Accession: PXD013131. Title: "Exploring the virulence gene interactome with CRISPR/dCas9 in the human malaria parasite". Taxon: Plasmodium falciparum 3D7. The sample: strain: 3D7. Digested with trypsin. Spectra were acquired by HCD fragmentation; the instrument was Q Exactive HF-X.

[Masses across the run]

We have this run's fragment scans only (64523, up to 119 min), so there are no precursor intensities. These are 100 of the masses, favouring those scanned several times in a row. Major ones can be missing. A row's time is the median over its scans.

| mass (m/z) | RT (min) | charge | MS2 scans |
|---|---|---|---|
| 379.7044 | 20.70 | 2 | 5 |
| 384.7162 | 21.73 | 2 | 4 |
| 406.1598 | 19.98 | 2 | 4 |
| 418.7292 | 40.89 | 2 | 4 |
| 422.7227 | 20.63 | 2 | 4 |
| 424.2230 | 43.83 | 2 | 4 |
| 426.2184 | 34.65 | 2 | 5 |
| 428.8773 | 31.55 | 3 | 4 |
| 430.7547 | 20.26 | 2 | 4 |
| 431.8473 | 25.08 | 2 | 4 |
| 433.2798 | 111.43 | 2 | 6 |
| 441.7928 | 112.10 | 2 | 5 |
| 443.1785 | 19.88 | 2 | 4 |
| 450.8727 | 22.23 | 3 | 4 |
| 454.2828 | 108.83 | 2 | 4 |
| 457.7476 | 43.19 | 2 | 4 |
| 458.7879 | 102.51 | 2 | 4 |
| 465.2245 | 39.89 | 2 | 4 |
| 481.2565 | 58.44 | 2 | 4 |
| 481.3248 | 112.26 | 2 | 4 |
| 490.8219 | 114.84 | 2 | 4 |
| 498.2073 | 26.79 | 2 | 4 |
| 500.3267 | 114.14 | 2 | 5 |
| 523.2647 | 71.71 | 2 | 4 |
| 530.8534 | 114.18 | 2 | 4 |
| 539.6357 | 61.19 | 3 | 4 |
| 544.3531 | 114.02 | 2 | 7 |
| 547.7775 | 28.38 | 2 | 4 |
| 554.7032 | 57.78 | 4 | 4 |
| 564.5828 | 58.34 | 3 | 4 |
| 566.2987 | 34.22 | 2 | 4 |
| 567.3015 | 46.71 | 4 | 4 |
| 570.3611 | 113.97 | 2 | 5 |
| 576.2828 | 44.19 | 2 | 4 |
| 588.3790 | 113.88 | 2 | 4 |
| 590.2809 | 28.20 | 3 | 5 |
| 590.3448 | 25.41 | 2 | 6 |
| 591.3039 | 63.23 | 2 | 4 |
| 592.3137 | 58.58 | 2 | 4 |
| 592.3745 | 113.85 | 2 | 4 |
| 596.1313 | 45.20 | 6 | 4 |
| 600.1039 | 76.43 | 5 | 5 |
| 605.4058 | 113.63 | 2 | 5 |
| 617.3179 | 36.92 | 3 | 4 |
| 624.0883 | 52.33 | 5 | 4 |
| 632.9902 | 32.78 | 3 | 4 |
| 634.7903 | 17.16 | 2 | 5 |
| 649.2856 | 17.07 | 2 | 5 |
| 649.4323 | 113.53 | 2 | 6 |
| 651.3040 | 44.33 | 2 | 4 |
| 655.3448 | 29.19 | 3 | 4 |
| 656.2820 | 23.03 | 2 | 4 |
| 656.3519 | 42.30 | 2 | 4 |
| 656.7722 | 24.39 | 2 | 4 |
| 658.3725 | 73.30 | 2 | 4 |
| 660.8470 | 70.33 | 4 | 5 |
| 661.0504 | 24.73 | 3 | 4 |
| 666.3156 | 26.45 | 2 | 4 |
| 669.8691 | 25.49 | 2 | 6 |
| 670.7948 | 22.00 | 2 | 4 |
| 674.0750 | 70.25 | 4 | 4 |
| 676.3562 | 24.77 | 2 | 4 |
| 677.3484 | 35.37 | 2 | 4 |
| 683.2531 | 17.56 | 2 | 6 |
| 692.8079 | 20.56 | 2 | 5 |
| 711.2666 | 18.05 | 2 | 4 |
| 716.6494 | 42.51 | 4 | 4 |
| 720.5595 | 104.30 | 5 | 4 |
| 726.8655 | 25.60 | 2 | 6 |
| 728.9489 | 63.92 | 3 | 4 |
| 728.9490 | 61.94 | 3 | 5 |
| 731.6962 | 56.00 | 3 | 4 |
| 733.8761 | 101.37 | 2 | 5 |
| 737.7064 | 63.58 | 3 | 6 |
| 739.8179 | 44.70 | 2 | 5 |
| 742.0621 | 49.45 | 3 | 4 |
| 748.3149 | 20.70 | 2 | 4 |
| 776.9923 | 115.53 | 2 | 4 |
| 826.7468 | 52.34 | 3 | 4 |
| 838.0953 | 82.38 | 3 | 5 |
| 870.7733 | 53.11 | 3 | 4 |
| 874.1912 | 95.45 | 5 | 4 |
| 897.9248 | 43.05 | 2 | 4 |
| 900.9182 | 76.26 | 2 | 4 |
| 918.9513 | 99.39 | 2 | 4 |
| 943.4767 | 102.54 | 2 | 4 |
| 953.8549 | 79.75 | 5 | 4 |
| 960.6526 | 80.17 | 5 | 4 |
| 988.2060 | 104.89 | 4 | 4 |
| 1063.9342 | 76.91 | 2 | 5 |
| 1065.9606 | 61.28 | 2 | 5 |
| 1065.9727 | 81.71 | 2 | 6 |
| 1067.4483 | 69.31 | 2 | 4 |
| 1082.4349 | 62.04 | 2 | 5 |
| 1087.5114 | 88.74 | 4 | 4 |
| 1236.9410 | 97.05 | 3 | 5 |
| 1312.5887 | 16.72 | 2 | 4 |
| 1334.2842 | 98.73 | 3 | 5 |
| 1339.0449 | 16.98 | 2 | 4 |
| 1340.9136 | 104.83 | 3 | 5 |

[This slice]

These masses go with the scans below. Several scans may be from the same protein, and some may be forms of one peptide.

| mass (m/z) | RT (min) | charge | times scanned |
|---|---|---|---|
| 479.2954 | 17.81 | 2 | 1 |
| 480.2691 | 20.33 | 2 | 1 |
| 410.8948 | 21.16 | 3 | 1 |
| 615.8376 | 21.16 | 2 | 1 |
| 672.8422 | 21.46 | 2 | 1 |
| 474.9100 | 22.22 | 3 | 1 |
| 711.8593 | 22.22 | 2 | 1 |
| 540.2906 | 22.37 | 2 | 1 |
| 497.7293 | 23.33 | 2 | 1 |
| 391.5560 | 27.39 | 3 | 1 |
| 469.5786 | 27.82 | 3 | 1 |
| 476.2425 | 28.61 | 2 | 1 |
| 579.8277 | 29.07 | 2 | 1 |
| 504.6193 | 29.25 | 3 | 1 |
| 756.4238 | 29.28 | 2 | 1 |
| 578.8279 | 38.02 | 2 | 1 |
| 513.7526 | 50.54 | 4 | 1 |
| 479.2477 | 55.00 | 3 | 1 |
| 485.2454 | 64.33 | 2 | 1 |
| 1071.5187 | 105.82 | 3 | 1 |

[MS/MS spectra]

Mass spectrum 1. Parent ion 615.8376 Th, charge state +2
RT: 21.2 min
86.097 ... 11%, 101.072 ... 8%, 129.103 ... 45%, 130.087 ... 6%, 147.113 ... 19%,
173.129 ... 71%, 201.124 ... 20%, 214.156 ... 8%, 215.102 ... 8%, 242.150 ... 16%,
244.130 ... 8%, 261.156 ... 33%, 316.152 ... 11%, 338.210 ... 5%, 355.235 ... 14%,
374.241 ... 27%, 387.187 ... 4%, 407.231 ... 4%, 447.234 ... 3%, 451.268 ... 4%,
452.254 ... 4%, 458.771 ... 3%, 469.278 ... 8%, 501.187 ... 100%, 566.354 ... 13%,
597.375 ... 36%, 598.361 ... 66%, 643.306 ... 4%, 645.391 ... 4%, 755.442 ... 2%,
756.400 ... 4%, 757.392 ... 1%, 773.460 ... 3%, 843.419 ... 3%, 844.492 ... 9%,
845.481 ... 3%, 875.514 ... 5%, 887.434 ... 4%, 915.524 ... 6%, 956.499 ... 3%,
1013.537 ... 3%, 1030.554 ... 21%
Possible sequences:
- TVDAAQKEIQK: 0.99
Protein: PRE-binding protein (PF3D7_1011800, Q8IJS7)
Marked peaks: {"86.097": "L/I immonium", "101.072": "Q immonium", "129.103": "y1-H2O", "130.087": "y1-NH3", "147.113": "y1", "173.129": "a2", "201.124": "b2", "316.152": "b3", "387.187": "b4", "645.391": "y5", "755.442": "y6-H2O", "773.460": "y6", "843.419": "b8", "844.492": "y7", "915.524": "y8", "956.499": "b9", "1013.537": "y9-NH3", "1030.554": "y9"}

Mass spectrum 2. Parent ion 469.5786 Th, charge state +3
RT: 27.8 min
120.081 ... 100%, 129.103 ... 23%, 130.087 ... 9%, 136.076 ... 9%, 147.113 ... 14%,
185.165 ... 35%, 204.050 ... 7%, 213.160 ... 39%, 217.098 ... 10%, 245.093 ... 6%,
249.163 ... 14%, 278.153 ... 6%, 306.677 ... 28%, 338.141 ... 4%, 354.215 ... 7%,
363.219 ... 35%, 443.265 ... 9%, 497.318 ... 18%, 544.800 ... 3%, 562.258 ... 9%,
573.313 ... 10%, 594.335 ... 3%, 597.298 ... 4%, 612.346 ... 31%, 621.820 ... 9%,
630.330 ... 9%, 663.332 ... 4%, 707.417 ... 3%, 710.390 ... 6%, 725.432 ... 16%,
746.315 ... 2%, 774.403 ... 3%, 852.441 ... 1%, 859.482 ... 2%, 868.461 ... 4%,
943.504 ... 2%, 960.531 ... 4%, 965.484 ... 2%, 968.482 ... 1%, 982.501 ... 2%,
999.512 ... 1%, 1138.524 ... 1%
Possible sequences:
- FNGQTTRPINMK: 0.99
Protein: PRE-binding protein (PF3D7_1011800, Q8IJS7)
Marked peaks: {"120.081": "F immonium", "129.103": "y1-H2O", "130.087": "y1-NH3", "147.113": "y1", "245.093": "b2-NH3", "278.153": "y2", "544.800": "y9(2+)", "573.313": "y10(2+)", "621.820": "y11-NH3(2+)", "630.330": "y11(2+)", "859.482": "y7", "943.504": "y8-NH3", "960.531": "y8"}

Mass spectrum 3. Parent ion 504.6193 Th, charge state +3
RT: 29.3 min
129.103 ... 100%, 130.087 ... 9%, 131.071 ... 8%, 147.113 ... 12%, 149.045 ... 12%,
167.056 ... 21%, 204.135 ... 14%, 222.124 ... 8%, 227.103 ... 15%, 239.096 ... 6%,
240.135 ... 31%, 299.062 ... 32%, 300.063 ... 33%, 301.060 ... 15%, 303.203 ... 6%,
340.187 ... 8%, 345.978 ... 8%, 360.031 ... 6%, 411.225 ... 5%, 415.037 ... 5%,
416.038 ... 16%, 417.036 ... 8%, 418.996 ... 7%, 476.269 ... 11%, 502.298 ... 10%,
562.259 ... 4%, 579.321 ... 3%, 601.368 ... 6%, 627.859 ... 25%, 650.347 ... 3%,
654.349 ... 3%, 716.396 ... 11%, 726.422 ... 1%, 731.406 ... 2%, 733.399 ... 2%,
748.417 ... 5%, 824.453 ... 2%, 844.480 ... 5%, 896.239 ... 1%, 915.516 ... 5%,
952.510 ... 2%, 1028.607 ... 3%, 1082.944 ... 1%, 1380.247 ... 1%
Possible sequences:
- EKPELAKDVAQVGK: 0.99
Protein: High mobility group protein B2 (PF3D7_0817900, Q8IB14)
Marked peaks: {"129.103": "y1-H2O", "130.087": "y1-NH3", "147.113": "y1", "204.135": "y2", "240.135": "b2-H2O", "303.203": "y3", "340.187": "int. PEL", "411.225": "int. PELA", "502.298": "y5", "601.368": "y6", "627.859": "y12(2+)", "650.347": "b6-H2O", "654.349": "int. PELAKD", "716.396": "y7", "844.480": "y8", "915.516": "y9", "1028.607": "y10"}

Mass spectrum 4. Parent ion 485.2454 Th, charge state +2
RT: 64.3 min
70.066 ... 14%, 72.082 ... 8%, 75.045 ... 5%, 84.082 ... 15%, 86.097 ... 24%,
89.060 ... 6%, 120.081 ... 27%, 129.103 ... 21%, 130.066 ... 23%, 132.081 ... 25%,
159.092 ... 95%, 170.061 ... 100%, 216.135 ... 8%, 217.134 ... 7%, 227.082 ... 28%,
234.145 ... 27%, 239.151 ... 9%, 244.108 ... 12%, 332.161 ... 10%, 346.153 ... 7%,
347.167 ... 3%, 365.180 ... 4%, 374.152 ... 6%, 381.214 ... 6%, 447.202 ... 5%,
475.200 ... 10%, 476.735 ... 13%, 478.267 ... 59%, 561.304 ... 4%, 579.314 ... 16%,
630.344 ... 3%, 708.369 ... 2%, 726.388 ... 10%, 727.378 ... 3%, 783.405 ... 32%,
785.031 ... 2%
Possible sequences:
- WGFTPFSK: 0.99
Protein: 60S ribosomal protein L10, putative (PF3D7_1414300, Q8ILV2)
Marked peaks: {"70.066": "P immonium", "84.082": "K-NH3 immonium", "120.081": "F immonium", "129.103": "y1-H2O", "159.092": "W immonium", "216.135": "y2-H2O", "234.145": "y2", "244.108": "b2", "332.161": "int. PFS", "381.214": "y3", "476.735": "precursor-NH3(2+)", "478.267": "y4", "561.304": "y5-H2O", "579.314": "y5", "708.369": "y6-H2O", "726.388": "y6", "783.405": "y7"}

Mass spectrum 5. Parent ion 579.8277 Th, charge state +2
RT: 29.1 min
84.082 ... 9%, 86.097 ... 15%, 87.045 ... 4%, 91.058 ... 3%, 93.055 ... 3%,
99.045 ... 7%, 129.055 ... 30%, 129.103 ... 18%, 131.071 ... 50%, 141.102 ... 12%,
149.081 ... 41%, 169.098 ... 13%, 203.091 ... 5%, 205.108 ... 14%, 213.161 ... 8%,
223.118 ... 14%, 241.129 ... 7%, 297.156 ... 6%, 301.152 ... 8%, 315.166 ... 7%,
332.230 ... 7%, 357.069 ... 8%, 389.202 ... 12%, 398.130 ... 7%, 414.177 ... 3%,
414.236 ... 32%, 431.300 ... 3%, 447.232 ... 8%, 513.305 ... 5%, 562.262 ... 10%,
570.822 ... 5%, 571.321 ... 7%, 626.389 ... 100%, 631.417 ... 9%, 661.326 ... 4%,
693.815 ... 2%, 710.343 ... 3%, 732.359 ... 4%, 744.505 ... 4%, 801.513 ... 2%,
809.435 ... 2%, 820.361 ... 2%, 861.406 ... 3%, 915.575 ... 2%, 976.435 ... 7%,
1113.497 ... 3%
Possible sequences:
- QDNGLSLVGKK: 0.90
Protein: PRE-binding protein (PF3D7_1011800, Q8IJS7)
Marked peaks: {"84.082": "K-NH3 immonium", "86.097": "L/I immonium", "129.103": "y1-H2O", "332.230": "y3", "398.130": "b4-NH3", "431.300": "y4", "570.822": "precursor-H2O(2+)", "571.321": "precursor-NH3(2+)", "631.417": "y6", "710.343": "b7-H2O", "744.505": "y7", "801.513": "y8", "809.435": "b8-H2O", "915.575": "y9"}

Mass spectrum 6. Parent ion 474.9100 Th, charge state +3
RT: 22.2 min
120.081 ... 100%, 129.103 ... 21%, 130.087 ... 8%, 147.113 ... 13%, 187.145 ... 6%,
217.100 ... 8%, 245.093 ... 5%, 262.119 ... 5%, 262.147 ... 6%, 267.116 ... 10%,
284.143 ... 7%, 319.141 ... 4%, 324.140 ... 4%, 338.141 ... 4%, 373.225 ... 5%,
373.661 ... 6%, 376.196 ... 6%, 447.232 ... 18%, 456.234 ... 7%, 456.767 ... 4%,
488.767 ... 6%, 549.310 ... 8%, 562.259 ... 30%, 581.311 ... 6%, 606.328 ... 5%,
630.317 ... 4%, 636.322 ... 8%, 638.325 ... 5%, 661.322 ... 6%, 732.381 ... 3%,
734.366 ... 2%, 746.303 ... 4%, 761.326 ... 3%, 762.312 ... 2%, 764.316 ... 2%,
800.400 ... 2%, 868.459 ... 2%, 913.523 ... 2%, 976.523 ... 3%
Against scan 2, this peptide measures about 15.99 Da heavier. The peaks in common include that scan's y1. Shifted by that mass, divided by the ion's charge: scan 2's y8 to 976.523, y10(2+) to 581.311, y11(2+) to 638.325.
Possible sequences:
- FNGQTTRPINM[+15.9949]K: 0.90
Protein: PRE-binding protein (PF3D7_1011800, Q8IJS7)
Marked peaks: {"120.081": "F immonium", "129.103": "y1-H2O", "130.087": "y1-NH3", "147.113": "y1", "245.093": "b2-NH3", "262.119": "b2", "319.141": "b3", "456.767": "y8-CH4SO(2+)", "488.767": "y8(2+)", "549.310": "y10-CH4SO(2+)", "581.311": "y10(2+)", "606.328": "y11-CH4SO(2+)", "638.325": "y11(2+)", "976.523": "y8"}

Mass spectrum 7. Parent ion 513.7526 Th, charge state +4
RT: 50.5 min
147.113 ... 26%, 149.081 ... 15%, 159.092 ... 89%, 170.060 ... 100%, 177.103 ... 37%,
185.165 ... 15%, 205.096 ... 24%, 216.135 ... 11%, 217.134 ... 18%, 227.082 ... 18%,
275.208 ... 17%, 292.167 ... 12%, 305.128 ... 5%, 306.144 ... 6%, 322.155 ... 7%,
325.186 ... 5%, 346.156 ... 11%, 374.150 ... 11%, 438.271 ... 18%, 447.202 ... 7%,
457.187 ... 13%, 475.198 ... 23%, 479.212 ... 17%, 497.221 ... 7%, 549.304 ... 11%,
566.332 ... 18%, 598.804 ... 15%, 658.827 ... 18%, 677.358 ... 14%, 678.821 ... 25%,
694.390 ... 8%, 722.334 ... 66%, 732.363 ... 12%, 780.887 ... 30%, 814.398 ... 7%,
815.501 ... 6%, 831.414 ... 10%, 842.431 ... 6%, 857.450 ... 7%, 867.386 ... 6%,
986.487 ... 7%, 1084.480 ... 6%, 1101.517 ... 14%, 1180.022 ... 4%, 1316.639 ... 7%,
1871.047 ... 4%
Possible sequences:
- WGFTPFSKDEYQQYKK: 0.99
Protein: 60S ribosomal protein L10, putative (PF3D7_1414300, Q8ILV2)
Marked peaks: {"147.113": "y1", "159.092": "W immonium", "275.208": "y2", "306.144": "int. GFT", "438.271": "y3", "549.304": "y4-NH3", "566.332": "y4", "658.827": "y10(2+)", "677.358": "y5-NH3", "694.390": "y5", "732.363": "y11(2+)", "780.887": "y12(2+)", "831.414": "y13(2+)", "857.450": "y6", "986.487": "y7", "1084.480": "y8-NH3", "1101.517": "y8", "1316.639": "y10"}

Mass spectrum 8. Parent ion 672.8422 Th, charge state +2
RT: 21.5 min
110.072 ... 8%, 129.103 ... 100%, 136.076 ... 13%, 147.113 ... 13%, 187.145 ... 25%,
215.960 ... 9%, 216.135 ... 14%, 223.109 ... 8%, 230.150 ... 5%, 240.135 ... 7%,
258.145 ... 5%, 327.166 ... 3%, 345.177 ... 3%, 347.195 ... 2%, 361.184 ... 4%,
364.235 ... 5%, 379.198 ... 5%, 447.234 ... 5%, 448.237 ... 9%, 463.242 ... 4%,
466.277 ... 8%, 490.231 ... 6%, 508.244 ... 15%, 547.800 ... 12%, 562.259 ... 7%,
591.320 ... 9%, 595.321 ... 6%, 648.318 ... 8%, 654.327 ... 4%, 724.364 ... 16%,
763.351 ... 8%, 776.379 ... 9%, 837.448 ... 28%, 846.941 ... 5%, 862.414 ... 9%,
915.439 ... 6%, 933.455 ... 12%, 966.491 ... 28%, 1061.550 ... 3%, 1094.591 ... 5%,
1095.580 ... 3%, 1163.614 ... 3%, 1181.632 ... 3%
Possible sequences:
- YSKEIEEYRK: 0.99
Protein: High mobility group protein B2 (PF3D7_0817900, Q8IB14)
Marked peaks: {"129.103": "y1-H2O", "136.076": "Y immonium", "147.113": "y1", "223.109": "a2", "327.166": "int. SKE-H2O", "345.177": "int. SKE", "361.184": "b3-H2O", "379.198": "b3", "466.277": "y3", "490.231": "b4-H2O", "508.244": "b4", "547.800": "y8(2+)", "591.320": "y9(2+)", "595.321": "y4", "724.364": "y5", "837.448": "y6", "966.491": "y7", "1094.591": "y8", "1163.614": "y9-H2O", "1181.632": "y9"}

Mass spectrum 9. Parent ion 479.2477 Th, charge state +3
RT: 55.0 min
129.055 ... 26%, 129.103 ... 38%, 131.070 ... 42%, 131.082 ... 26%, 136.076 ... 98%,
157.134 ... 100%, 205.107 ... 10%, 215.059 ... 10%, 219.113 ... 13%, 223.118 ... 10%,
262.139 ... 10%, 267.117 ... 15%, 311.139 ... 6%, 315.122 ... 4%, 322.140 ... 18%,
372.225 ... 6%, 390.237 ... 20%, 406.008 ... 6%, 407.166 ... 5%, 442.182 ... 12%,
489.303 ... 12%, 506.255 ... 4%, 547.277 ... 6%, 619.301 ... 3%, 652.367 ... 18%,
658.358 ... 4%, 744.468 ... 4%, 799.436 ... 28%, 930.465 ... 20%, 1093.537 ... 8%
Possible sequences:
- ALSAYMFYVKDK: 0.99
Protein: High mobility group protein B2 (PF3D7_0817900, Q8IB14)
Marked peaks: {"129.103": "y1-H2O", "136.076": "Y immonium", "157.134": "a2", "262.139": "y2", "311.139": "int. FY", "322.140": "int. SAY", "372.225": "y3-H2O", "390.237": "y3", "442.182": "int. YMF", "489.303": "y4", "506.255": "b5", "547.277": "y8(2+)", "652.367": "y5", "799.436": "y6", "930.465": "y7", "1093.537": "y8"}

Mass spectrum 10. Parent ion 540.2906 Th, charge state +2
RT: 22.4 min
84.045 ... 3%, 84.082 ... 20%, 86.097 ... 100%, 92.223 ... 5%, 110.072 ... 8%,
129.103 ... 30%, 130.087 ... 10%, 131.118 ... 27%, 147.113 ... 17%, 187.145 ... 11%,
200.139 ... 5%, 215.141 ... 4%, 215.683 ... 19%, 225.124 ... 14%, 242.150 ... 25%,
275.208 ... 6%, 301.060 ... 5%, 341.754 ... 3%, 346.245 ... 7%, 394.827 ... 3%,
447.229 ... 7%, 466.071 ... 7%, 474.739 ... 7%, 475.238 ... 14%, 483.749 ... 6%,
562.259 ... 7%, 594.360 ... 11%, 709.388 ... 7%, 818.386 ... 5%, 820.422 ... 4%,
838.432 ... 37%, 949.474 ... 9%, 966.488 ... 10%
Possible sequences:
- IQEDTFAKK: 0.99
Protein: PRE-binding protein (PF3D7_1011800, Q8IJS7)
Marked peaks: {"84.045": "E-H2O immonium", "84.082": "K-NH3 immonium", "86.097": "L/I immonium", "129.103": "y1-H2O", "130.087": "y1-NH3", "147.113": "y1", "200.139": "int. AK", "225.124": "b2-NH3", "242.150": "b2", "275.208": "y2", "346.245": "y3", "474.739": "y8-H2O(2+)", "475.238": "y8-NH3(2+)", "483.749": "y8(2+)", "594.360": "y5", "709.388": "y6", "820.422": "y7-H2O", "838.432": "y7", "966.488": "y8"}

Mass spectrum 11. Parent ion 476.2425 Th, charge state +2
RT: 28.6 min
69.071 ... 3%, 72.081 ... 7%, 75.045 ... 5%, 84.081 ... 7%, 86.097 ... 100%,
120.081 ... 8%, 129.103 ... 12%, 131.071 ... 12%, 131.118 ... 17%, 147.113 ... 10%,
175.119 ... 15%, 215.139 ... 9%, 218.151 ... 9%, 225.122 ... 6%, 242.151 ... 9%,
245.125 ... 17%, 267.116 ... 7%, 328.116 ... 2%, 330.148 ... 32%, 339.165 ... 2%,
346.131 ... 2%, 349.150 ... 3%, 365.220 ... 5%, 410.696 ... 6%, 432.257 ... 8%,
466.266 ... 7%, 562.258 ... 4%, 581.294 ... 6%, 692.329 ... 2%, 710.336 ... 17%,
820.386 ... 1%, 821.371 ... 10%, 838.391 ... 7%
Compared with scan 10, this peptide measures about 128.10 Da lighter. The peaks in common include that scan's b2 and y1. Shifted by that mass: scan 10's y3 to 218.151 (y2 here), y5 to 466.266 (y4 here), y6 to 581.294 (y5 here), y7 to 710.336 (y6 here), y8 to 838.391 (y7 here).
Possible sequences:
- IQEDTFAK: 0.99
Protein: PRE-binding protein (PF3D7_1011800, Q8IJS7)
Marked peaks: {"84.081": "K-NH3 immonium", "86.097": "L/I immonium", "120.081": "F immonium", "129.103": "y1-H2O", "147.113": "y1", "218.151": "y2", "225.122": "b2-NH3", "242.151": "b2", "365.220": "y3", "410.696": "y7-H2O(2+)", "466.266": "y4", "581.294": "y5", "692.329": "y6-H2O", "710.336": "y6", "820.386": "y7-H2O", "821.371": "y7-NH3", "838.391": "y7"}

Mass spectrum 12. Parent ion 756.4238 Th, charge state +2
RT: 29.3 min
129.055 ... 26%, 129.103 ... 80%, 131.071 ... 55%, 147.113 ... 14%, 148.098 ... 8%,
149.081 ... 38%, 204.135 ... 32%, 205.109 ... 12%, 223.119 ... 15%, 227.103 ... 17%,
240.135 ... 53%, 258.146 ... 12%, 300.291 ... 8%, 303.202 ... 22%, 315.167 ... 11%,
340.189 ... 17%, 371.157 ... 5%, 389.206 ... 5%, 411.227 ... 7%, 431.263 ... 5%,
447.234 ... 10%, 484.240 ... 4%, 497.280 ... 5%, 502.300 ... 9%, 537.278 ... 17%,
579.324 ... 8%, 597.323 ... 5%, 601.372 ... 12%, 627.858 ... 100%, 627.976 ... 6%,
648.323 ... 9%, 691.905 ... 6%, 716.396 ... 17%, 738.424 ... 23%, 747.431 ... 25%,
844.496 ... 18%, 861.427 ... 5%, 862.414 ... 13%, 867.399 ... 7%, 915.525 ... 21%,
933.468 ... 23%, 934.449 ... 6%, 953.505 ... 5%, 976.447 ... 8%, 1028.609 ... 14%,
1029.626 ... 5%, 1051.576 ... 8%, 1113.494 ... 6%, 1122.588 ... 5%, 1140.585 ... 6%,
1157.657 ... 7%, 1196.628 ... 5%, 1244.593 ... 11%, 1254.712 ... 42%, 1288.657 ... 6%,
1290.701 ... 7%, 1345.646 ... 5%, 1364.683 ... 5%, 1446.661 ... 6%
Same neutral mass as scan 3, in a different charge state and at about the same time. Recurring here: scan 3's y3, y5, y6, y7, y8, y9, y10 and y12(2+).
Possible sequences:
- EKPELAKDVAQVGK: 0.99
Protein: High mobility group protein B2 (PF3D7_0817900, Q8IB14)
Marked peaks: {"129.103": "y1-H2O", "147.113": "y1", "204.135": "y2", "227.103": "int. PE", "240.135": "b2-H2O", "258.146": "b2", "303.202": "y3", "315.167": "int. AKD", "340.189": "int. PEL", "411.227": "int. PELA", "431.263": "y4", "484.240": "b4", "502.300": "y5", "579.324": "y11(2+)", "597.323": "b5", "601.372": "y6", "627.858": "y12(2+)", "691.905": "y13(2+)", "716.396": "y7", "747.431": "precursor-H2O(2+)", "844.496": "y8", "915.525": "y9", "1028.609": "y10", "1157.657": "y11", "1254.712": "y12", "1290.701": "b12-H2O"}

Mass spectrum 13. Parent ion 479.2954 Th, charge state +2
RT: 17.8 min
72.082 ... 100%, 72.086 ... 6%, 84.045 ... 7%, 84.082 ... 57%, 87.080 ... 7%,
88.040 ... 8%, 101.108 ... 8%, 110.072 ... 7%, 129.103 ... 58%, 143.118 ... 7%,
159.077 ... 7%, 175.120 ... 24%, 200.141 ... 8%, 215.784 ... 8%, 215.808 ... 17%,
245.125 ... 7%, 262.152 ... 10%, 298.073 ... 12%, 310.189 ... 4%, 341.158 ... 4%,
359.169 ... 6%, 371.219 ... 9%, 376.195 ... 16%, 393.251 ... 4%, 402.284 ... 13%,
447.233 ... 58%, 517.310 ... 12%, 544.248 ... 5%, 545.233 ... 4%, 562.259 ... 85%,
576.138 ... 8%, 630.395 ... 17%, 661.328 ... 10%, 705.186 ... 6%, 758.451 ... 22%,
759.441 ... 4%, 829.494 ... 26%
Possible sequences:
- KAQLDKVR: 0.99
Protein: High mobility group protein B2 (PF3D7_0817900, Q8IB14)
Marked peaks: {"72.082": "V immonium", "84.045": "Q-NH3 immonium", "84.082": "K-NH3 immonium", "88.040": "D immonium", "101.108": "a1", "175.120": "y1", "200.141": "b2", "310.189": "b3-H2O", "371.219": "y6-NH3(2+)", "402.284": "y3", "517.310": "y4", "630.395": "y5", "758.451": "y6", "829.494": "y7"}

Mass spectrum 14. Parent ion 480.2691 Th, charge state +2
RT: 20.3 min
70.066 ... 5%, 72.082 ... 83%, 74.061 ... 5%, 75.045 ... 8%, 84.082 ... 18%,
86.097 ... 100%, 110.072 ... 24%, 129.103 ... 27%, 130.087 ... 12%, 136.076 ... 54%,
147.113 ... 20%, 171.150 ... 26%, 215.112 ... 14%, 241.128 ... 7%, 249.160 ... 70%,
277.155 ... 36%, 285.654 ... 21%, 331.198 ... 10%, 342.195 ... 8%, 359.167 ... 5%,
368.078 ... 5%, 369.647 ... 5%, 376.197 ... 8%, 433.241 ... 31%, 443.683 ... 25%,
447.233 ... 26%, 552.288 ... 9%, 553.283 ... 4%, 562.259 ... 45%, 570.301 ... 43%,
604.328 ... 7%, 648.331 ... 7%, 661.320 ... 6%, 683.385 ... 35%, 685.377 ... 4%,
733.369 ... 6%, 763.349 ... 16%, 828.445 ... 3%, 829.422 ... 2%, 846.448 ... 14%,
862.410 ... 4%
Possible sequences:
- IYIHGTQK: 0.99
Protein: PRE-binding protein (PF3D7_1011800, Q8IJS7)
Marked peaks: {"74.061": "T immonium", "84.082": "K-NH3 immonium", "86.097": "L/I immonium", "110.072": "H immonium", "129.103": "y1-H2O", "130.087": "y1-NH3", "136.076": "Y immonium", "147.113": "y1", "249.160": "a2", "277.155": "b2", "285.654": "y5(2+)", "342.195": "y6(2+)", "433.241": "y4", "552.288": "y5-H2O", "570.301": "y5", "683.385": "y6", "828.445": "y7-H2O", "829.422": "y7-NH3", "846.448": "y7"}

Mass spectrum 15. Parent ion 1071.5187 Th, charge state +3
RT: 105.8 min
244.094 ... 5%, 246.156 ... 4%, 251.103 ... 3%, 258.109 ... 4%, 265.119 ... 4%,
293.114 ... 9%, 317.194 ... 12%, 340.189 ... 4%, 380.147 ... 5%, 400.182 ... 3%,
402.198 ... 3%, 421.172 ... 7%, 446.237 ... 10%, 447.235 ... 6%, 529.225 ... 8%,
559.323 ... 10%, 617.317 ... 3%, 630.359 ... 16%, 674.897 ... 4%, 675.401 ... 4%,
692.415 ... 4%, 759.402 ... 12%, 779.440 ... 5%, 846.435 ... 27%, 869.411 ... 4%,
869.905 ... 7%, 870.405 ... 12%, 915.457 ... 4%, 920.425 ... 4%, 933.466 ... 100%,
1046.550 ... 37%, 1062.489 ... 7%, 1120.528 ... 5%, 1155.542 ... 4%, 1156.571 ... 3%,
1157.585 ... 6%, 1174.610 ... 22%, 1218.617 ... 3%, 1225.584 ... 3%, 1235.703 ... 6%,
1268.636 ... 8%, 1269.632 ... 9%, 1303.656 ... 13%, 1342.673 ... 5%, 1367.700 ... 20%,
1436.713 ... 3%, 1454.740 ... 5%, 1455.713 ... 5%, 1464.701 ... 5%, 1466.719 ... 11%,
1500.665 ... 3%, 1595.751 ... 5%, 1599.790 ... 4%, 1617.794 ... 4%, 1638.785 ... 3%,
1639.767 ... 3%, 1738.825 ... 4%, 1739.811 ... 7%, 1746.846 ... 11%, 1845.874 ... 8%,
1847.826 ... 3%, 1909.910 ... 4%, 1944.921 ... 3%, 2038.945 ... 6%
Possible sequences:
- ADVNEFSGVVHLVSYEYEQISSEALEAAR: 0.99
Protein: 60S ribosomal protein L10, putative (PF3D7_1414300, Q8ILV2)
Marked peaks: {"244.094": "int. NE", "246.156": "y2", "251.103": "int. SY", "258.109": "int. EQ", "265.119": "int. YE-CO", "293.114": "int. YE", "317.194": "y3", "380.147": "int. SYE", "400.182": "b4", "421.172": "int. YEQ", "446.237": "y4", "529.225": "b5", "559.323": "y5", "630.359": "y6", "759.402": "y7", "846.435": "y8", "915.457": "y9-H2O", "933.466": "y9", "1046.550": "y10", "1155.542": "b11", "1157.585": "y11-NH3", "1174.610": "y11", "1268.636": "b12", "1269.632": "b12 13C", "1303.656": "y12", "1342.673": "y24(2+)", "1367.700": "b13", "1436.713": "b14-H2O", "1454.740": "b14", "1455.713": "y26-NH3(2+)", "1466.719": "y13", "1595.751": "y14", "1599.790": "b15-H2O", "1617.794": "b15", "1746.846": "b16", "1845.874": "y16", "1909.910": "b17", "1944.921": "y17", "2038.945": "b18"}

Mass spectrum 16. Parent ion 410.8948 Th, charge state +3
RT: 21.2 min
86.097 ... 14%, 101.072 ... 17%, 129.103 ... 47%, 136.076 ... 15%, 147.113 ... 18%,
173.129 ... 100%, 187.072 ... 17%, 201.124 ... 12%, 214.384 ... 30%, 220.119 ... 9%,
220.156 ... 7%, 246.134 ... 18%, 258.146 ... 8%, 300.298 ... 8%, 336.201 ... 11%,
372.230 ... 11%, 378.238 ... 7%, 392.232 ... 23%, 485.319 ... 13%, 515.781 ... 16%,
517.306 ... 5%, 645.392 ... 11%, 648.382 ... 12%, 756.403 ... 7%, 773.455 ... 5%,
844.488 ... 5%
Same neutral mass as scan 1, in a different charge state and at about the same time. The peaks in common include that scan's b2, y1, y5, y6 and y7.
Possible sequences:
- TVDAAQKEIQK: 0.99
Protein: PRE-binding protein (PF3D7_1011800, Q8IJS7)
Marked peaks: {"86.097": "L/I immonium", "101.072": "Q immonium", "129.103": "y1-H2O", "147.113": "y1", "173.129": "a2", "187.072": "int. DA", "201.124": "b2", "258.146": "y2-NH3", "515.781": "y9(2+)", "517.306": "y4", "645.392": "y5", "773.455": "y6", "844.488": "y7"}

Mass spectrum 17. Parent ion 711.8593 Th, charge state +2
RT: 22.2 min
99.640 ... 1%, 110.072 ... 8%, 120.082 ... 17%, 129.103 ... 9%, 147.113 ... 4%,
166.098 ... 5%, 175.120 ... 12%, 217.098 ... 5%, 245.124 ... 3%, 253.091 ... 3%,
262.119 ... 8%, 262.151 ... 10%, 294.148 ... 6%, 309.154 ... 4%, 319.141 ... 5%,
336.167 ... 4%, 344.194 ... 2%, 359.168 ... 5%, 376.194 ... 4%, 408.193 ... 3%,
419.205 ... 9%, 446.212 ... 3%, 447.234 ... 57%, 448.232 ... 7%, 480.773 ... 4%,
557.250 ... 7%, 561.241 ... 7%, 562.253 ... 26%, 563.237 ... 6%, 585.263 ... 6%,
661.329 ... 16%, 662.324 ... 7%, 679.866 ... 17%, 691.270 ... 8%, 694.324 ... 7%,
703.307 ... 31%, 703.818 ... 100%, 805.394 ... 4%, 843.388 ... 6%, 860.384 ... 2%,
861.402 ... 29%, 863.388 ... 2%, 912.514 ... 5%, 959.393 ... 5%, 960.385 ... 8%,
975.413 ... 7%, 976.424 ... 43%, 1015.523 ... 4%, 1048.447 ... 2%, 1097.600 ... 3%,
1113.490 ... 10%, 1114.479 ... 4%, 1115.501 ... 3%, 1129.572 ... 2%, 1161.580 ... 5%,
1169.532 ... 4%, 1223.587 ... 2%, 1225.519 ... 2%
The same neutral mass as scan 6, at another charge and at about the same time. Recurring here: scan 6's b2, b3 and y1.
Possible sequences:
- FNGQTTRPINM[+15.9949]K: 0.90
Protein: PRE-binding protein (PF3D7_1011800, Q8IJS7)
Marked peaks: {"120.082": "F immonium", "129.103": "y1-H2O", "147.113": "y1", "262.119": "b2", "294.148": "y2", "319.141": "b3", "344.194": "y3-CH4SO", "408.193": "y3", "679.866": "precursor-CH4SO(2+)", "805.394": "b7", "1015.523": "b9", "1097.600": "y10-CH4SO", "1129.572": "b10"}

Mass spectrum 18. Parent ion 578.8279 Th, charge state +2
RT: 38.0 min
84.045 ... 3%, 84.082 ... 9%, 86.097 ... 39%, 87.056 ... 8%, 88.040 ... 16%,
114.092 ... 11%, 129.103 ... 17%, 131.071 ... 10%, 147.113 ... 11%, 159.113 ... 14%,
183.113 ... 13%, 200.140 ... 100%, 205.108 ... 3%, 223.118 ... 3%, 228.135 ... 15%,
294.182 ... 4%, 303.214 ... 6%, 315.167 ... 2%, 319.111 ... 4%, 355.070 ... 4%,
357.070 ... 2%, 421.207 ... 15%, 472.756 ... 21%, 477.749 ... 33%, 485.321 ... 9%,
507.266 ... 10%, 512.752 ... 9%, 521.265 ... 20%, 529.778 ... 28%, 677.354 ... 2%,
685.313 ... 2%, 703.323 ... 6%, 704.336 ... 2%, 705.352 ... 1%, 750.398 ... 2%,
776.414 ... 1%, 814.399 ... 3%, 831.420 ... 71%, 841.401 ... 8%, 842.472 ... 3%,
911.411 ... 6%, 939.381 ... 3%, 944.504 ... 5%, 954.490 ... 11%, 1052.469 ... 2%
Possible sequences:
- SVQGHLQLFK: 0.90
Protein: 1-acyl-sn-glycerol-3-phosphate acyltransferase, putative (PF3D7_1444300, Q8IL28)
Marked peaks: {"84.045": "Q-NH3 immonium", "84.082": "K-NH3 immonium", "86.097": "L/I immonium", "129.103": "y1-H2O", "147.113": "y1", "159.113": "a2", "294.182": "y2", "315.167": "b3", "750.398": "b7"}

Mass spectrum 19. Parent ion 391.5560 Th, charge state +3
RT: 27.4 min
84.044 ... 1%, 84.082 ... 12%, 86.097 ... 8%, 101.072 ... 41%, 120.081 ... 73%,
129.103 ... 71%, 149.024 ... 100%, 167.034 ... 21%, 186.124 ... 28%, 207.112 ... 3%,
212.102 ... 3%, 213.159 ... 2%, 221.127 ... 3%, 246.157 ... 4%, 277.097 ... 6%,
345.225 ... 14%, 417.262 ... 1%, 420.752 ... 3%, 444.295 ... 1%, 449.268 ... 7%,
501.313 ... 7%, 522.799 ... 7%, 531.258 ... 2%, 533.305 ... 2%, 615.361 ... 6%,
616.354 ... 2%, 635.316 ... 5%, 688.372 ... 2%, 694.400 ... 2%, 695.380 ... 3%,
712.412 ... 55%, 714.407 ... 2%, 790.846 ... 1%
Possible sequences:
- GAFGKPNGVVAR: 0.99
Protein: 60S ribosomal protein L10, putative (PF3D7_1414300, Q8ILV2)
Marked peaks: {"84.082": "K-NH3 immonium", "101.072": "a2", "120.081": "F immonium", "186.124": "int. GK", "212.102": "int. PN", "246.157": "y2", "345.225": "y3", "420.752": "y8(2+)", "444.295": "y4", "449.268": "y9(2+)", "501.313": "y5", "522.799": "y10(2+)", "615.361": "y6", "695.380": "y7-NH3", "712.412": "y7"}

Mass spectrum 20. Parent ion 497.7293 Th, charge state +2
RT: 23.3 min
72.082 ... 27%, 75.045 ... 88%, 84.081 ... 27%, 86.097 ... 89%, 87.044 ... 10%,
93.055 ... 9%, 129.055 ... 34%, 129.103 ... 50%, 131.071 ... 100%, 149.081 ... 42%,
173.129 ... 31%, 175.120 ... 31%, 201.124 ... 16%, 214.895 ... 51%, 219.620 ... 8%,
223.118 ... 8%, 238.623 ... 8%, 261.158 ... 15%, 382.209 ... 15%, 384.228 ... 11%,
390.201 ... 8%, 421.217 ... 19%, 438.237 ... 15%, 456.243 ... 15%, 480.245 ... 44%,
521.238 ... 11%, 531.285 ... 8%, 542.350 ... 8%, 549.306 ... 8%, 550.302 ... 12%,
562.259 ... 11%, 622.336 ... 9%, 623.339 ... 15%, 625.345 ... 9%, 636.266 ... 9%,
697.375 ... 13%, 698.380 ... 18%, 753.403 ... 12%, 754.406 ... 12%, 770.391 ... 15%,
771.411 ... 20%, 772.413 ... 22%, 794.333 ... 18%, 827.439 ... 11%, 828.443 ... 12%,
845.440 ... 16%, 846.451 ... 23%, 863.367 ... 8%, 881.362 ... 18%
Possible sequences:
- LSSADMENK: 0.50
- ISGTDMENK: 0.40
The evidence is split between these peptides.
Protein: PRE-binding protein (PF3D7_1011800, Q8IJS7), if the peptide is right
Marked peaks, taking the likeliest candidate: {"84.081": "K-NH3 immonium", "86.097": "L/I immonium", "129.103": "y1-H2O", "173.129": "a2", "201.124": "b2", "261.158": "y2", "390.201": "y3", "521.238": "y4", "636.266": "y5", "794.333": "y7", "863.367": "y8-H2O", "881.362": "y8"}

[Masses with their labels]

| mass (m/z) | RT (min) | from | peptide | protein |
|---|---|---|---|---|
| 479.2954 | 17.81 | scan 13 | KAQLDKVR | High mobility group protein B2 (Q8IB14) |
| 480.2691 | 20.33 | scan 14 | IYIHGTQK | PRE-binding protein (Q8IJS7) |
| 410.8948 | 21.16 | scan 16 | TVDAAQKEIQK | PRE-binding protein (Q8IJS7) |
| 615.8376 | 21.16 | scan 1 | TVDAAQKEIQK | PRE-binding protein (Q8IJS7) |
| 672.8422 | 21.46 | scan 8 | YSKEIEEYRK | High mobility group protein B2 (Q8IB14) |
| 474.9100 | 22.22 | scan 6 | FNGQTTRPINM[+15.9949]K | PRE-binding protein (Q8IJS7) |
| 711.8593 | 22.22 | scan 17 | FNGQTTRPINM[+15.9949]K | PRE-binding protein (Q8IJS7) |
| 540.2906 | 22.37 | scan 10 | IQEDTFAKK | PRE-binding protein (Q8IJS7) |
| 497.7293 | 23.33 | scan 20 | LSSADMENK (uncertain) | PRE-binding protein (Q8IJS7), if the peptide is right |
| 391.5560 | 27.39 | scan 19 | GAFGKPNGVVAR | 60S ribosomal protein L10, putative (Q8ILV2) |
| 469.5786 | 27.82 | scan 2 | FNGQTTRPINMK | PRE-binding protein (Q8IJS7) |
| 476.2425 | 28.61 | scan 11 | IQEDTFAK | PRE-binding protein (Q8IJS7) |
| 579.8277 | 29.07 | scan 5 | QDNGLSLVGKK | PRE-binding protein (Q8IJS7) |
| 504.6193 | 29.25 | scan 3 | EKPELAKDVAQVGK | High mobility group protein B2 (Q8IB14) |
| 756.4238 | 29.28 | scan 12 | EKPELAKDVAQVGK | High mobility group protein B2 (Q8IB14) |
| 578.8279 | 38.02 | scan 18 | SVQGHLQLFK | 1-acyl-sn-glycerol-3-phosphate acyltransferase, putative (Q8IL28) |
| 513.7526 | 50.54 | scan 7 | WGFTPFSKDEYQQYKK | 60S ribosomal protein L10, putative (Q8ILV2) |
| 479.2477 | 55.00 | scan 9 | ALSAYMFYVKDK | High mobility group protein B2 (Q8IB14) |
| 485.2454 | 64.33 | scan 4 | WGFTPFSK | 60S ribosomal protein L10, putative (Q8ILV2) |
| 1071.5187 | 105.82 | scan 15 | ADVNEFSGVVHLVSYEYEQISSEALEAAR | 60S ribosomal protein L10, putative (Q8ILV2) |

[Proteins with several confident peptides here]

- Scans 1, 2, 5, 6, 10, 11, 14, 16 and 17: 6 peptides of PRE-binding protein (PF3D7_1011800, Q8IJS7). These scans cover residues 306-317, 700-710, 901-909 and 919-937 of its 1139 residues. Scan 20 may belong here too.
- Scans 3, 8, 9, 12 and 13: 4 peptides of High mobility group protein B2 (PF3D7_0817900, Q8IB14). These scans cover residues 27-38, 45-58 and 78-95 of its 99 residues.
- Scans 4, 7, 15 and 19: 4 peptides of 60S ribosomal protein L10, putative (PF3D7_1414300, Q8ILV2). These scans cover residues 41-69, 117-128 and 171-186 of its 219 residues.